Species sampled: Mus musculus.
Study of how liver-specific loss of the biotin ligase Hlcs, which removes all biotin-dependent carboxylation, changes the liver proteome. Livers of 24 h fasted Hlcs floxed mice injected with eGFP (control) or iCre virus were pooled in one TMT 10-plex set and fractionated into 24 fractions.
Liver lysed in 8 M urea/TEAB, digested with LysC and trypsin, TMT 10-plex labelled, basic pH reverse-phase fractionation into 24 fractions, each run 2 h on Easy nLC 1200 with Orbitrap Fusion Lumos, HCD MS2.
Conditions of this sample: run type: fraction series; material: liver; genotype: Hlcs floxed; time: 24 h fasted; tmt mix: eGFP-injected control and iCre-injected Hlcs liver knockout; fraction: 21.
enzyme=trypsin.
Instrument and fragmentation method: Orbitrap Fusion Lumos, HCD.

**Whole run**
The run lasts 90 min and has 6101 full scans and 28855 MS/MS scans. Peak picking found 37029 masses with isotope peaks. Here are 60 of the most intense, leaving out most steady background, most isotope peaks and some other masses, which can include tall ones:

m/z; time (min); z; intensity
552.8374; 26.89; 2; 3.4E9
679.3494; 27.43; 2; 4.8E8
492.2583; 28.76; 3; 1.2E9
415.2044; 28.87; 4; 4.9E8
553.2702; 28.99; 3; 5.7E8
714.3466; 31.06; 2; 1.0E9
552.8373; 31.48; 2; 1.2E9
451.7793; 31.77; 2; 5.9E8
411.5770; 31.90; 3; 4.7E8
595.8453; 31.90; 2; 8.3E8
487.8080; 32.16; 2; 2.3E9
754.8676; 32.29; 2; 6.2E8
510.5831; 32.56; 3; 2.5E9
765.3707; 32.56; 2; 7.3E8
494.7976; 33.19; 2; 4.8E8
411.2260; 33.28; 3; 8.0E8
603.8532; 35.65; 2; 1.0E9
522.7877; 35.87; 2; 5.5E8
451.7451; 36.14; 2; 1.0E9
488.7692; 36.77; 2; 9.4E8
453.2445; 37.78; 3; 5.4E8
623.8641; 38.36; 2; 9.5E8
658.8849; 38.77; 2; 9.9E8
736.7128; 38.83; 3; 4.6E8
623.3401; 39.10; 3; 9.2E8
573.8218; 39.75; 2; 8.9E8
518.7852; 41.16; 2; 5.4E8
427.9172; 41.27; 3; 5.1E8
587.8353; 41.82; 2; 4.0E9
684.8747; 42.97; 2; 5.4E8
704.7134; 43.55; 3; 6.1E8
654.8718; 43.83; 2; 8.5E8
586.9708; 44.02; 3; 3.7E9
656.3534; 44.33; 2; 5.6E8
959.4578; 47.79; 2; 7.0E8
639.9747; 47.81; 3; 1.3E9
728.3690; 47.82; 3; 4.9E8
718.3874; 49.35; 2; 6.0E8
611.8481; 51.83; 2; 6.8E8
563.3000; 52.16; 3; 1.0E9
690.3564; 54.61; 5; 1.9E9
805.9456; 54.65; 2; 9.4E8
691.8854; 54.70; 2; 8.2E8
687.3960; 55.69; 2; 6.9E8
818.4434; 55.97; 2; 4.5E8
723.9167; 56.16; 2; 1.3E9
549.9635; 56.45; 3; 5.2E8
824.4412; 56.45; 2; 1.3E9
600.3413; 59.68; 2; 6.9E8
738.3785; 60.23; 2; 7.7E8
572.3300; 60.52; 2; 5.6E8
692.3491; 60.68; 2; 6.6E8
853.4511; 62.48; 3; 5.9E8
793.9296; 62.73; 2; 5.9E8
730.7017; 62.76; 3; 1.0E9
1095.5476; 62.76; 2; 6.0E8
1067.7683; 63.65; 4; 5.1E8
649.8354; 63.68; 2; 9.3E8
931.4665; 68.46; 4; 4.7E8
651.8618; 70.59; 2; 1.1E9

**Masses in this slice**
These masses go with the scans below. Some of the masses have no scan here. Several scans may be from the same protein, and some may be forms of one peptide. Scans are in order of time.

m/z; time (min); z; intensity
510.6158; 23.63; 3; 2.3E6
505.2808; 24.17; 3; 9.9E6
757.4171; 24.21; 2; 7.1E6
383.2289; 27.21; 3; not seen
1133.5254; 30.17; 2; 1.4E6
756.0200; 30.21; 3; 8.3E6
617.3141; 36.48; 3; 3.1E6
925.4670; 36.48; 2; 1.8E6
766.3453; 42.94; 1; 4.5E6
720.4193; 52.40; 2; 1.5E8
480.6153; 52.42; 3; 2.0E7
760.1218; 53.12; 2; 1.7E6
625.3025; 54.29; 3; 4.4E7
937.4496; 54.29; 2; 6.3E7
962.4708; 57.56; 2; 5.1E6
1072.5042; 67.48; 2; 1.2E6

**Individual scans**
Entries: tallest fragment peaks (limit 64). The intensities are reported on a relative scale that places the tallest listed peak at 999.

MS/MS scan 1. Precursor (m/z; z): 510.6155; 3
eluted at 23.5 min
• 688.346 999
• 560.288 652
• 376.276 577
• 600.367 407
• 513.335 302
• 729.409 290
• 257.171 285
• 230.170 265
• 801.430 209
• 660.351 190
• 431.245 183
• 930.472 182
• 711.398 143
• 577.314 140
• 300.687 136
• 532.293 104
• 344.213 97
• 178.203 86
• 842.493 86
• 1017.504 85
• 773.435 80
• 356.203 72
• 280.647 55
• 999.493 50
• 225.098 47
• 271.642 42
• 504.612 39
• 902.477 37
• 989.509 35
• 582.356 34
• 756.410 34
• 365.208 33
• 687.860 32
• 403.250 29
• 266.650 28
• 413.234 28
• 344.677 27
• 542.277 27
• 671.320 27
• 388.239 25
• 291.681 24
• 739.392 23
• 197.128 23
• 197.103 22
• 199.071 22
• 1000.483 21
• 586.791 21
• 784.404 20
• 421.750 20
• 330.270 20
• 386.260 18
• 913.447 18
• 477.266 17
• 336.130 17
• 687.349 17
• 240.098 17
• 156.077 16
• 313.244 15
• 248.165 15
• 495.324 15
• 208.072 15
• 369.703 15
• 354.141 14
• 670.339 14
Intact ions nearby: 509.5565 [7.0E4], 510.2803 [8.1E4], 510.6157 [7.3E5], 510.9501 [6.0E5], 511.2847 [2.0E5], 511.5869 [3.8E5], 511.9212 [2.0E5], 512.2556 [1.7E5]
Match: (tmt)-NSEQIESHK(tmt)
Probability correct: 0.99
Peak assignments: 197.103 = int. SH-CO, 225.098 = int. SH, 230.170 = whole tag, 257.171 = y(2)^2, 291.681 = y(3)-H2O^2, 300.687 = y(3)^2, 336.130 = int. ESH-H2O, 344.213 = b(1), 354.141 = int. ESH, 356.203 = y(4)-H2O^2, 365.208 = y(4)^2, 376.276 = y(1), 403.250 = a(2), 413.234 = b(2)-H2O, 421.750 = y(5)^2, 431.245 = b(2), 477.266 = y(6)-NH3^2, 495.324 = y(2)-H2O, 504.612 = prec-H2O^3, 513.335 = y(2), 532.293 = a(3), 542.277 = b(3)-H2O, 560.288 = b(3), 582.356 = y(3)-H2O, 600.367 = y(3), 660.351 = a(4), 670.339 = b(4)-H2O, 671.320 = b(4)-NH3, 688.346 = b(4), 711.398 = y(4)-H2O, 729.409 = y(4), 773.435 = a(5), 784.404 = b(5)-NH3, 801.430 = b(5), 842.493 = y(5), 902.477 = a(6), 913.447 = b(6)-NH3, 930.472 = b(6), 989.509 = a(7), 999.493 = b(7)-H2O, 1000.483 = b(7)-NH3, 1017.504 = b(7)

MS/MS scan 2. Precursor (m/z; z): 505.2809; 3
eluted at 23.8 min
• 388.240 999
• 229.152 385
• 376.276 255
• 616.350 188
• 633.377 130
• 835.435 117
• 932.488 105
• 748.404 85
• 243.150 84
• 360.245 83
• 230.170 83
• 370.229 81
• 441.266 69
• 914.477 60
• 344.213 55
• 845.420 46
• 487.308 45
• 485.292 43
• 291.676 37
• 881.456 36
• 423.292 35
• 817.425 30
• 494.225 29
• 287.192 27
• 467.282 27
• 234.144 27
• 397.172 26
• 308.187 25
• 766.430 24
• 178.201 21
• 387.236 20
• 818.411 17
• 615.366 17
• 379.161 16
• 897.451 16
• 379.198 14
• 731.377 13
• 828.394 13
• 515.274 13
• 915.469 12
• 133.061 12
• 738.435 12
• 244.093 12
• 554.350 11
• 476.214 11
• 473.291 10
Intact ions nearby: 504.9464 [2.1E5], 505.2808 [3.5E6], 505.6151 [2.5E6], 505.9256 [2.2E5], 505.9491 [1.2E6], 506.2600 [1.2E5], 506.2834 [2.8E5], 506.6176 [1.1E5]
Match: (tmt)-GTPPPSDQEK(tmt)
Probability correct: 0.99
Peak assignments: 230.170 = whole tag, 244.093 = int. DQ, 287.192 = b(1), 308.187 = y(3)-H2O^2, 360.245 = a(2), 370.229 = b(2)-H2O, 376.276 = y(1), 379.198 = int. PPPS, 388.240 = b(2), 397.172 = int. PPSD, 467.282 = b(3)-H2O, 485.292 = b(3), 487.308 = y(2)-H2O, 494.225 = int. PPPSD, 515.274 = y(7)^2, 615.366 = y(3)-H2O, 616.350 = y(3)-NH3, 633.377 = y(3), 731.377 = y(4)-NH3, 738.435 = a(6), 748.404 = y(4), 766.430 = b(6), 817.425 = y(5)-H2O, 818.411 = y(5)-NH3, 835.435 = y(5), 881.456 = b(7), 914.477 = y(6)-H2O, 915.469 = y(6)-NH3, 932.488 = y(6)

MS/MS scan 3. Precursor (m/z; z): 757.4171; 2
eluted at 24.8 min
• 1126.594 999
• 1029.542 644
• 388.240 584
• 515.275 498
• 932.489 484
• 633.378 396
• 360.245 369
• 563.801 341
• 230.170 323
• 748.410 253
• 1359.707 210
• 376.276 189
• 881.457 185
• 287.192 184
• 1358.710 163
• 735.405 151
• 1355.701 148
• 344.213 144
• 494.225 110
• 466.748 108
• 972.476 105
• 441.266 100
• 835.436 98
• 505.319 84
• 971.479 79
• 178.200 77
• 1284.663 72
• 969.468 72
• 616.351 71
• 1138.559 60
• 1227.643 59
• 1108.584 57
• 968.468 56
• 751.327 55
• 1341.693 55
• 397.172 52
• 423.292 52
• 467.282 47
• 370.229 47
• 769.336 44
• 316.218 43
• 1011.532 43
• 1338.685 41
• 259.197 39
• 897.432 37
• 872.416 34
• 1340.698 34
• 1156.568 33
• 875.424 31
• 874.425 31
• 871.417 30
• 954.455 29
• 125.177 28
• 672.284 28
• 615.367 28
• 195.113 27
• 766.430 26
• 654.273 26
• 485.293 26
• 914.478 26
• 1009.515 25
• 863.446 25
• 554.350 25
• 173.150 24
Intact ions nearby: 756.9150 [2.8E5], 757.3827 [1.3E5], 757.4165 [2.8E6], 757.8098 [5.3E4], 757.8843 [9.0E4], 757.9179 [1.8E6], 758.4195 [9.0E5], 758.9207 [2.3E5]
Same neutral mass as scan 2, at another charge. The peaks in common include that scan's b(6), b(7), y(1), y(3), y(4), y(5), y(6) and y(7)^2.
Match: (tmt)-GTPPPSDQEK(tmt)
Probability correct: 0.99
Peak assignments: 195.113 = int. PP, 230.170 = whole tag, 259.197 = a(1), 287.192 = b(1), 360.245 = a(2), 370.229 = b(2)-H2O, 376.276 = y(1), 388.240 = b(2), 397.172 = int. PPSD, 466.748 = y(6)^2, 467.282 = b(3)-H2O, 485.293 = b(3), 494.225 = int. PPPSD, 505.319 = y(2), 515.275 = y(7)^2, 563.801 = y(8)^2, 615.367 = y(3)-H2O, 616.351 = y(3)-NH3, 633.378 = y(3), 654.273 = int. PPSDQE, 748.410 = y(4), 766.430 = b(6), 835.436 = y(5), 863.446 = b(7)-H2O, 881.457 = b(7), 914.478 = y(6)-H2O, 932.489 = y(6), 1009.515 = b(8), 1011.532 = y(7)-H2O, 1029.542 = y(7), 1108.584 = y(8)-H2O, 1126.594 = y(8), 1138.559 = b(9), 1227.643 = y(9)

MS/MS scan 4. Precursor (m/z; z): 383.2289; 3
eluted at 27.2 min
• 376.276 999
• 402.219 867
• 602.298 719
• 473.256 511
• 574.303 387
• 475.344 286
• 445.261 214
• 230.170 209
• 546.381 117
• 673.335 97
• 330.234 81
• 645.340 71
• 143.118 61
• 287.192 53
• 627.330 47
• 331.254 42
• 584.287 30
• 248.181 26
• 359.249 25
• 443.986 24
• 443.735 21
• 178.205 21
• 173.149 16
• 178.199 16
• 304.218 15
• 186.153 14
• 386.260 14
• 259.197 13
Match: (tmt)-GDAEAVK(tmt)
Probability correct: 0.99
Peak assignments: 230.170 = whole tag, 259.197 = a(1), 287.192 = b(1), 359.249 = y(1)-NH3, 376.276 = y(1), 402.219 = b(2), 445.261 = a(3), 473.256 = b(3), 475.344 = y(2), 546.381 = y(3), 574.303 = a(4), 584.287 = b(4)-H2O, 602.298 = b(4), 645.340 = a(5), 673.335 = b(5)

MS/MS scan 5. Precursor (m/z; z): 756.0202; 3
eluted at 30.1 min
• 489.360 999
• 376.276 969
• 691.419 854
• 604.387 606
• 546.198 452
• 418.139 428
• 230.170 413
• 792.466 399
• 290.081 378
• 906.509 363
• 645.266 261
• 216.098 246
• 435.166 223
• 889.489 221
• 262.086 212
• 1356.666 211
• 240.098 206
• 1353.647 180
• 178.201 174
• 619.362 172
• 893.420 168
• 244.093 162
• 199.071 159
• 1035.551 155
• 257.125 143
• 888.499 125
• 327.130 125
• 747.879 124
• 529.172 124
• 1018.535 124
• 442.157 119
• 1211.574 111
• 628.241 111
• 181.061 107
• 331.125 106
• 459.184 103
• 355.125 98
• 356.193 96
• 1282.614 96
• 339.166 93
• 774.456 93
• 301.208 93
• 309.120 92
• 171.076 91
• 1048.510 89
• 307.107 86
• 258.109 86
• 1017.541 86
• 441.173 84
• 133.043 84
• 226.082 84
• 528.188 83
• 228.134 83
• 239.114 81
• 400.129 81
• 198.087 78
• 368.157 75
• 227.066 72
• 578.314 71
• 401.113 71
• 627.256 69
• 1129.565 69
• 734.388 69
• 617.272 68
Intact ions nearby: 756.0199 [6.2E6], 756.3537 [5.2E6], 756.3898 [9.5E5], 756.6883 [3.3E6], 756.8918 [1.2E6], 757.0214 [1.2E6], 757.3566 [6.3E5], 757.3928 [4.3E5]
Match: C(cam)EQQVQSQDQENTSDLK(tmt)
Probability correct: 0.99
Peak assignments: 133.043 = a(1), 198.087 = int. QS-H2O, 216.098 = int. QS, 228.134 = int. QV, 230.170 = whole tag, 240.098 = int. EQ-H2O, 244.093 = int. QD, 257.125 = int. QQ, 258.109 = int. EQ, 262.086 = a(2), 290.081 = b(2), 331.125 = int. SQD, 356.193 = int. QQV, 376.276 = y(1), 400.129 = b(3)-H2O, 401.113 = b(3)-NH3, 418.139 = b(3), 459.184 = int. QSQD, 489.360 = y(2), 528.188 = b(4)-H2O, 529.172 = b(4)-NH3, 546.198 = b(4), 604.387 = y(3), 617.272 = a(5), 627.256 = b(5)-H2O, 628.241 = b(5)-NH3, 645.266 = b(5), 691.419 = y(4), 774.456 = y(5)-H2O, 792.466 = y(5), 888.499 = y(6)-H2O, 889.489 = y(6)-NH3, 906.509 = y(6), 1017.541 = y(7)-H2O, 1018.535 = y(7)-NH3, 1035.551 = y(7)

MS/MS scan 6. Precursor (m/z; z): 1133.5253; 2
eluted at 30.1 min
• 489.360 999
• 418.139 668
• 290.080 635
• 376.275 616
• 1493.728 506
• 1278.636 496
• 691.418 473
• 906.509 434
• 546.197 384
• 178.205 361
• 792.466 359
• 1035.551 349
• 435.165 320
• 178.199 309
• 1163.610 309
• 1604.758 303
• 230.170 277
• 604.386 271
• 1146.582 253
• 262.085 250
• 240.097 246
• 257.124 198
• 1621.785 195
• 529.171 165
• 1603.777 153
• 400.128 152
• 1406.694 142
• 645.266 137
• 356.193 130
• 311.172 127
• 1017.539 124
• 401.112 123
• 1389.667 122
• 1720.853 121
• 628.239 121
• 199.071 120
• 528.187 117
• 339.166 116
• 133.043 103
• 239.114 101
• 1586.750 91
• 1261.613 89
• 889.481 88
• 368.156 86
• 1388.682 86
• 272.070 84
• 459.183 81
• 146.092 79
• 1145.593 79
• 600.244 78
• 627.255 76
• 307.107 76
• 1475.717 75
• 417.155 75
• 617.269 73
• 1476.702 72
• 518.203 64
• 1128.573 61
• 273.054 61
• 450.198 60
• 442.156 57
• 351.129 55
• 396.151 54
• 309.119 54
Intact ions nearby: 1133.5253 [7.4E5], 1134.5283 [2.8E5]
Same neutral mass as scan 5, at another charge and at about the same time. Recurring here: scan 5's b(5), y(1), y(2), y(3), y(4), y(5), y(6) and y(7).
Match: C(cam)EQQVQSQDQENTSDLK(tmt)
Probability correct: 0.99
Peak assignments: 133.043 = a(1), 230.170 = whole tag, 257.124 = int. QQ, 262.085 = a(2), 272.070 = b(2)-H2O, 290.080 = b(2), 356.193 = int. QQV, 376.275 = y(1), 400.128 = b(3)-H2O, 401.112 = b(3)-NH3, 418.139 = b(3), 459.183 = int. QSQD, 489.360 = y(2), 518.203 = a(4), 528.187 = b(4)-H2O, 529.171 = b(4)-NH3, 546.197 = b(4), 604.386 = y(3), 617.269 = a(5), 627.255 = b(5)-H2O, 628.239 = b(5)-NH3, 645.266 = b(5), 691.418 = y(4), 792.466 = y(5), 889.481 = y(6)-NH3, 906.509 = y(6), 1017.539 = y(7)-H2O, 1035.551 = y(7), 1145.593 = y(8)-H2O, 1146.582 = y(8)-NH3, 1163.610 = y(8), 1261.613 = y(9)-NH3, 1278.636 = y(9), 1388.682 = y(10)-H2O, 1389.667 = y(10)-NH3, 1406.694 = y(10), 1475.717 = y(11)-H2O, 1476.702 = y(11)-NH3, 1493.728 = y(11), 1603.777 = y(12)-H2O, 1604.758 = y(12)-NH3, 1621.785 = y(12), 1720.853 = y(13)

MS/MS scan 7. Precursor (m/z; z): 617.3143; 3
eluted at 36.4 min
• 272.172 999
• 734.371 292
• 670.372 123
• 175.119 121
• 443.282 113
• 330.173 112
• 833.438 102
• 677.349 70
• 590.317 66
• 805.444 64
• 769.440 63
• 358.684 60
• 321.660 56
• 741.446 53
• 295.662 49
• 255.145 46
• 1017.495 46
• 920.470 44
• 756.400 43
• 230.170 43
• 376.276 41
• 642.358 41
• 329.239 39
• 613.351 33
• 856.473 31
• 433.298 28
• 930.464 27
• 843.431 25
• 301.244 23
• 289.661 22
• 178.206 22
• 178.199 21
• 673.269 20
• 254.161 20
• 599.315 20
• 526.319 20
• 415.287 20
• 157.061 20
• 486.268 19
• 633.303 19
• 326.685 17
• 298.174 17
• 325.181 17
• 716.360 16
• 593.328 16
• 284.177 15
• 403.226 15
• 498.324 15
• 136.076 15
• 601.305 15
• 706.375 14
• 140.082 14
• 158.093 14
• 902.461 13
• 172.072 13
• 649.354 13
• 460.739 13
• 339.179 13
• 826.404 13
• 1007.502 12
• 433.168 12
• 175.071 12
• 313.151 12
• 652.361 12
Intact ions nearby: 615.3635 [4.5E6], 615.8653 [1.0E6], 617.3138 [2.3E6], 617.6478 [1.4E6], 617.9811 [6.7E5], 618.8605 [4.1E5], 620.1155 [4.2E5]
Match: (tmt)-VNM(ox)SGVSSSNGVVDPR
Probability correct: 0.99
Peak assignments: 157.061 = int. SS-H2O, 158.093 = y(1)-NH3, 172.072 = int. NG, 175.071 = int. SS, 175.119 = y(1), 230.170 = whole tag, 254.161 = y(2)-H2O, 255.145 = y(2)-NH3, 272.172 = y(2), 301.244 = a(1), 329.239 = b(1), 415.287 = a(2), 443.282 = b(2), 486.268 = y(4), 526.319 = b(3)-CH4SO, 590.317 = b(3), 613.351 = b(4)-CH4SO, 642.358 = y(6), 649.354 = a(4), 670.372 = b(5)-CH4SO, 677.349 = b(4), 706.375 = a(5), 716.360 = b(5)-H2O, 734.371 = b(5), 756.400 = y(7), 769.440 = b(6)-CH4SO, 805.444 = a(6), 826.404 = y(8)-NH3, 833.438 = b(6), 843.431 = y(8), 856.473 = b(7)-CH4SO, 902.461 = b(7)-H2O, 920.470 = b(7), 930.464 = y(9), 1007.502 = b(8), 1017.495 = y(10)

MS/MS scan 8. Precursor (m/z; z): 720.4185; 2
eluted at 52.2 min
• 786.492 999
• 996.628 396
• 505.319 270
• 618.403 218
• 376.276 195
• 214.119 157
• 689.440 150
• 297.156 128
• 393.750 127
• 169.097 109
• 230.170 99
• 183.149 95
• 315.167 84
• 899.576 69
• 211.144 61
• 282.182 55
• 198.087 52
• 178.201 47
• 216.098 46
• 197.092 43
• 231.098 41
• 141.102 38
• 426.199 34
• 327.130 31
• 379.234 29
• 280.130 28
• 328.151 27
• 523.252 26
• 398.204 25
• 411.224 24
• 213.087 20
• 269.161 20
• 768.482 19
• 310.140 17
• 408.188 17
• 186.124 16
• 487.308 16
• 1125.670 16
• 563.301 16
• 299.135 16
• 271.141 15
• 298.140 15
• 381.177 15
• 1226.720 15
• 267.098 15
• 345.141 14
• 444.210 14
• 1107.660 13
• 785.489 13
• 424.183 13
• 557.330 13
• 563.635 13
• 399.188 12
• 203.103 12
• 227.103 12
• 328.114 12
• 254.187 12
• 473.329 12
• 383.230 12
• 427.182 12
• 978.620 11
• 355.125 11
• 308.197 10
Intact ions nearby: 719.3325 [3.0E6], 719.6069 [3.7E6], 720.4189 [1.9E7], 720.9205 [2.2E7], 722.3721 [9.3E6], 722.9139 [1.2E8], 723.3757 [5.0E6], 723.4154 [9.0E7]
Match: VNTEPLPAIEK(tmt)
Probability correct: 0.99
Peak assignments: 141.102 = int. PA-CO, 169.097 = int. PA, 183.149 = int. PL-CO, 186.124 = a(2), 197.092 = b(2)-NH3, 198.087 = int. NT-H2O, 203.103 = int. TE-CO, 211.144 = int. PL, 213.087 = int. TE-H2O, 214.119 = b(2), 216.098 = int. NT, 227.103 = int. EP, 230.170 = whole tag, 231.098 = int. TE, 282.182 = int. LPA, 297.156 = b(3)-H2O, 298.140 = b(3)-NH3, 308.197 = int. PLP, 310.140 = int. TEP-H2O, 315.167 = b(3), 327.130 = int. NTE-H2O, 328.151 = int. TEP, 345.141 = int. NTE, 376.276 = y(1), 379.234 = int. PLPA, 393.750 = y(5)^2, 411.224 = int. PAIE, 426.199 = b(4)-H2O, 427.182 = b(4)-NH3, 444.210 = b(4), 487.308 = y(2)-H2O, 505.319 = y(2), 523.252 = b(5)-H2O, 618.403 = y(3), 689.440 = y(4), 768.482 = y(5)-H2O, 786.492 = y(5), 899.576 = y(6), 978.620 = y(7)-H2O, 996.628 = y(7), 1107.660 = y(8)-H2O, 1125.670 = y(8), 1226.720 = y(9)

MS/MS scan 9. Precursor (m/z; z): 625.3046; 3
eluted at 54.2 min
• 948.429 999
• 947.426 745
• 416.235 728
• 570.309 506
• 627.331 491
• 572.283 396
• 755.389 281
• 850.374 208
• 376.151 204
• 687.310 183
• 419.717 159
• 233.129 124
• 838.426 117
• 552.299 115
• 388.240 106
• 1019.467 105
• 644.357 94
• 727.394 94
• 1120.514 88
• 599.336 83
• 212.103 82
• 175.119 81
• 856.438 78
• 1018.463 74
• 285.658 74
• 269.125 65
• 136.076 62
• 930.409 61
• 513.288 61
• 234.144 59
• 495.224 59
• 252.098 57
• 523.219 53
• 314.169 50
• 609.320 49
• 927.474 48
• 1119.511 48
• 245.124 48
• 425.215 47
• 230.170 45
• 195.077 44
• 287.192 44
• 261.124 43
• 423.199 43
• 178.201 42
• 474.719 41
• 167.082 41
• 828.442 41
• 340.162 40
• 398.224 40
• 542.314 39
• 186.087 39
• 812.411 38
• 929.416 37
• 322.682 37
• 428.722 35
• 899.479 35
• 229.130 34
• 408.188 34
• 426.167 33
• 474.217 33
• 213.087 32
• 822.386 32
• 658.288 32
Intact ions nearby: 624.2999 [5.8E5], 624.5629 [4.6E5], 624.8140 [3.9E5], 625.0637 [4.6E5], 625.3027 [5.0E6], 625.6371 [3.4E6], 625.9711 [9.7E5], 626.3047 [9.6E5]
Match: (tmt)-GEPGGQTAPYDFYSR
Probability correct: 0.99
Peak assignments: 136.076 = Imm-Y, 175.119 = y(1), 186.087 = int. GQ, 212.103 = int. PGG, 230.170 = whole tag, 233.129 = int. PY-CO, 245.124 = y(2)-NH3, 261.124 = int. PY, 287.192 = b(1), 340.162 = int. PGGQ, 376.151 = int. PYD, 388.240 = a(2), 398.224 = b(2)-H2O, 408.188 = y(3)-NH3, 416.235 = b(2), 425.215 = y(3), 426.167 = int. YDF, 474.217 = y(7)^2, 513.288 = b(3), 523.219 = int. PYDF, 542.314 = a(4), 552.299 = b(4)-H2O, 570.309 = b(4), 572.283 = y(4), 599.336 = a(5), 609.320 = b(5)-H2O, 627.331 = b(5), 687.310 = y(5), 727.394 = a(6), 755.389 = b(6), 828.442 = a(7), 838.426 = b(7)-H2O, 850.374 = y(6), 856.438 = b(7), 899.479 = a(8), 927.474 = b(8), 929.416 = y(7)-H2O, 947.426 = y(7), 1018.463 = y(8), 1119.511 = y(9)

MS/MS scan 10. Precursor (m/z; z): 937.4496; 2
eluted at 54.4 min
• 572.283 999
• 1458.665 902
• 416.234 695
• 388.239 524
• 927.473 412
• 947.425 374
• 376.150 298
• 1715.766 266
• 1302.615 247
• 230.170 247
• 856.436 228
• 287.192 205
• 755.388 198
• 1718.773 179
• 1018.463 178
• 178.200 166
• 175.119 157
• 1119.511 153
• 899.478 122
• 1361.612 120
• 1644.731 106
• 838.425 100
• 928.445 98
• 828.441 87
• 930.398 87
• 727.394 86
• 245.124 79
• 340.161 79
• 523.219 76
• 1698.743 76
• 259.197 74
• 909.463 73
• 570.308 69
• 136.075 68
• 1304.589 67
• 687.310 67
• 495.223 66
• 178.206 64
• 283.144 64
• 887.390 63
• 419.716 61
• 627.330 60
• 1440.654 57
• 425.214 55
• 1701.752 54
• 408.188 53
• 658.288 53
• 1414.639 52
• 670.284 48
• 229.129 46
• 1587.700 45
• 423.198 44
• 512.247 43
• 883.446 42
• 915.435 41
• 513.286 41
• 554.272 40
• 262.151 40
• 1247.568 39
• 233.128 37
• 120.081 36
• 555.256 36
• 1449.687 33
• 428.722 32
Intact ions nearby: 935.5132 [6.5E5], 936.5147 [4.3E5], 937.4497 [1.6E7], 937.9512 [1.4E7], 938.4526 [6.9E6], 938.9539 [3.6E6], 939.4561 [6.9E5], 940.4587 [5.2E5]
Same neutral mass as scan 9, at another charge and at about the same time. Shared peaks include scan 9's b(8), y(1), y(3), y(4), y(5), y(7), y(8) and y(9).
Match: (tmt)-GEPGGQTAPYDFYSR
Probability correct: 0.99
Peak assignments: 120.081 = Imm-F, 136.075 = Imm-Y, 175.119 = y(1), 230.170 = whole tag, 245.124 = y(2)-NH3, 259.197 = a(1), 262.151 = y(2), 287.192 = b(1), 340.161 = int. PGGQ, 376.150 = int. PYD, 388.239 = a(2), 408.188 = y(3)-NH3, 416.234 = b(2), 425.214 = y(3), 512.247 = int. PGGQTA, 513.286 = b(3), 523.219 = int. PYDF, 554.272 = y(4)-H2O, 555.256 = y(4)-NH3, 570.308 = b(4), 572.283 = y(4), 627.330 = b(5), 670.284 = y(5)-NH3, 687.310 = y(5), 727.394 = a(6), 755.388 = b(6), 828.441 = a(7), 838.425 = b(7)-H2O, 856.436 = b(7), 899.478 = a(8), 909.463 = b(8)-H2O, 927.473 = b(8), 928.445 = prec-H2O^2, 930.398 = y(7)-NH3, 947.425 = y(7), 1018.463 = y(8), 1119.511 = y(9), 1247.568 = y(10), 1302.615 = b(11), 1304.589 = y(11), 1361.612 = y(12), 1440.654 = y(13)-H2O, 1449.687 = b(12), 1458.665 = y(13), 1587.700 = y(14)

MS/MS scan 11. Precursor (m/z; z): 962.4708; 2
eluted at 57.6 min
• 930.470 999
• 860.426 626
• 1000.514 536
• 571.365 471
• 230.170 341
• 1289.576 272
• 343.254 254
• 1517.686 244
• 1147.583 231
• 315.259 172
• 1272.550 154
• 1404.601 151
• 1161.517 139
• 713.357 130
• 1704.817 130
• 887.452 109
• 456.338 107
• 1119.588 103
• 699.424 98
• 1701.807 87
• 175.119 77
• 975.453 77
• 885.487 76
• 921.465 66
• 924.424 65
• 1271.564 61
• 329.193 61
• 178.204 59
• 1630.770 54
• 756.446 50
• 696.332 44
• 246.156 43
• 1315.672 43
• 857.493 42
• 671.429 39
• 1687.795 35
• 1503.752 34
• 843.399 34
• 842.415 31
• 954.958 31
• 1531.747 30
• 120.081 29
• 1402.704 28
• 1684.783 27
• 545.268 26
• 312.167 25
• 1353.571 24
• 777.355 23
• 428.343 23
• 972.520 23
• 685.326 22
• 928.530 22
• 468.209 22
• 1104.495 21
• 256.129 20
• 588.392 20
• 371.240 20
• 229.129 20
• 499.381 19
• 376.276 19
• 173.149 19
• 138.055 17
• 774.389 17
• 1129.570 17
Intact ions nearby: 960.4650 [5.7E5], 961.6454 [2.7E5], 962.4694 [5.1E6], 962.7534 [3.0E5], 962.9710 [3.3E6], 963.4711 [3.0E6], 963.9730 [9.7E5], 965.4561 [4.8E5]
Match: (tmt)-ILDQGEDFPASEM(ox)AR
Probability correct: 0.99
Peak assignments: 120.081 = Imm-F, 175.119 = y(1), 229.129 = y(2)-NH3, 230.170 = whole tag, 246.156 = y(2), 256.129 = int. PAS, 315.259 = a(1), 329.193 = y(3)-CH4SO, 343.254 = b(1), 428.343 = a(2), 456.338 = b(2), 545.268 = y(5)-CH4SO, 571.365 = b(3), 671.429 = a(4), 699.424 = b(4), 713.357 = y(7)-CH4SO, 756.446 = b(5), 777.355 = y(7), 857.493 = a(6), 860.426 = y(8)-CH4SO, 885.487 = b(6), 924.424 = y(8), 930.470 = prec-CH4SO^2, 972.520 = a(7), 975.453 = y(9)-CH4SO, 1000.514 = b(7), 1104.495 = y(10)-CH4SO, 1119.588 = a(8), 1129.570 = b(8)-H2O, 1147.583 = b(8), 1161.517 = y(11)-CH4SO, 1289.576 = y(12)-CH4SO, 1315.672 = b(10), 1353.571 = y(12), 1402.704 = b(11), 1404.601 = y(13)-CH4SO, 1503.752 = a(12), 1517.686 = y(14)-CH4SO, 1531.747 = b(12)

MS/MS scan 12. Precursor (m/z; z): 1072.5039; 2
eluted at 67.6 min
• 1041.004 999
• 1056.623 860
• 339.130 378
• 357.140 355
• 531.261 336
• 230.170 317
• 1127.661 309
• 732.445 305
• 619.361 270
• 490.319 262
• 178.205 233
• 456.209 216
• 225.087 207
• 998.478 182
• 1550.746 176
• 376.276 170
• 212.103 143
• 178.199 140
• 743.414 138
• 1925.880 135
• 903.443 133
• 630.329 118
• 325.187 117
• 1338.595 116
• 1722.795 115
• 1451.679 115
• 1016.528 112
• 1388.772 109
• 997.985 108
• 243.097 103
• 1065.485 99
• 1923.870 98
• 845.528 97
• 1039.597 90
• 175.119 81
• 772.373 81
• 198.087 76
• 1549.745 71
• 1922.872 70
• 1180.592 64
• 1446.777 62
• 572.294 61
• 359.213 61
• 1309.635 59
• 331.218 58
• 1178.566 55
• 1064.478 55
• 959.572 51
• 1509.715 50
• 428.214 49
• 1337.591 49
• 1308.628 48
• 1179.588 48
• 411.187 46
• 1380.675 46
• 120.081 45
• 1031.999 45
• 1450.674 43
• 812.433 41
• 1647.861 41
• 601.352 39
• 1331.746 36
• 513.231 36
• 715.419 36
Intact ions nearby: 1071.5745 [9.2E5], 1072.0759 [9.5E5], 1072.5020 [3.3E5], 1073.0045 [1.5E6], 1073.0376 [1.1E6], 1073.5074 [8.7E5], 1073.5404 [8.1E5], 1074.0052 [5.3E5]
Match: (tmt)-EGDVLC(cam)IYEAEM(ox)QWR
Probability correct: 0.90
Peak assignments: 175.119 = y(1), 230.170 = whole tag, 331.218 = a(1), 359.213 = b(1), 531.261 = b(3), 572.294 = y(4)-CH4SO, 630.329 = b(4), 715.419 = a(5), 743.414 = b(5), 772.373 = y(6)-CH4SO, 903.443 = b(6), 1016.528 = b(7), 1064.478 = y(8)-CH4SO, 1179.588 = b(8), 1180.592 = b(8)+i, 1308.628 = b(9), 1309.635 = b(9)+i, 1337.591 = y(10)-CH4SO, 1450.674 = y(11)-CH4SO, 1549.745 = y(12)-CH4SO

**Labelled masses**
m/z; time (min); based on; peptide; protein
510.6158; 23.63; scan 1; (tmt)-NSEQIESHK(tmt); Lrrfip1
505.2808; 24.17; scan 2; (tmt)-GTPPPSDQEK(tmt); Lactb
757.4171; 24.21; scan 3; (tmt)-GTPPPSDQEK(tmt); Lactb
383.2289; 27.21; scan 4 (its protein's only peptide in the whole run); (tmt)-GDAEAVK(tmt); Lgmn (rests on one peptide)
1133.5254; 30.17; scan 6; C(cam)EQQVQSQDQENTSDLK(tmt); Lrrfip1
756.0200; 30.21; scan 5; C(cam)EQQVQSQDQENTSDLK(tmt); Lrrfip1
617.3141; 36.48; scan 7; (tmt)-VNM(ox)SGVSSSNGVVDPR; Ube2v1
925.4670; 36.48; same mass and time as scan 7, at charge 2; (tmt)-VNM(ox)SGVSSSNGVVDPR; Ube2v1
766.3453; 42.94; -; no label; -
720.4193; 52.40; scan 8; VNTEPLPAIEK(tmt); Pbld1 (or a close relative)
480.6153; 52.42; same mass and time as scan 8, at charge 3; VNTEPLPAIEK(tmt); Pbld1 (or a close relative)
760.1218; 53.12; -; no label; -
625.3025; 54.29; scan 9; (tmt)-GEPGGQTAPYDFYSR; Pbld1
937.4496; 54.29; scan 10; (tmt)-GEPGGQTAPYDFYSR; Pbld1
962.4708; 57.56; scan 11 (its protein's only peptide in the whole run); (tmt)-ILDQGEDFPASEM(ox)AR; Erp29 (rests on one peptide)
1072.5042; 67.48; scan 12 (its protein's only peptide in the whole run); (tmt)-EGDVLC(cam)IYEAEM(ox)QWR; Ndufb10 (rests on one peptide)

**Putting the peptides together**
- Scans 1, 5 and 6: 2 peptides of Leucine-rich repeat flightless-interacting protein 1 (Lrrfip1, Q3UZ39). These scans cover residues 311-336 of its 729 residues.
- Scans 8, 9 and 10: 2 peptides of Phenazine biosynthesis-like domain-containing protein 1 (Pbld1, Q9DCG6). These scans cover residues 179-189 and 202-216 of its 288 residues. 1 of the peptides could also come from a close relative.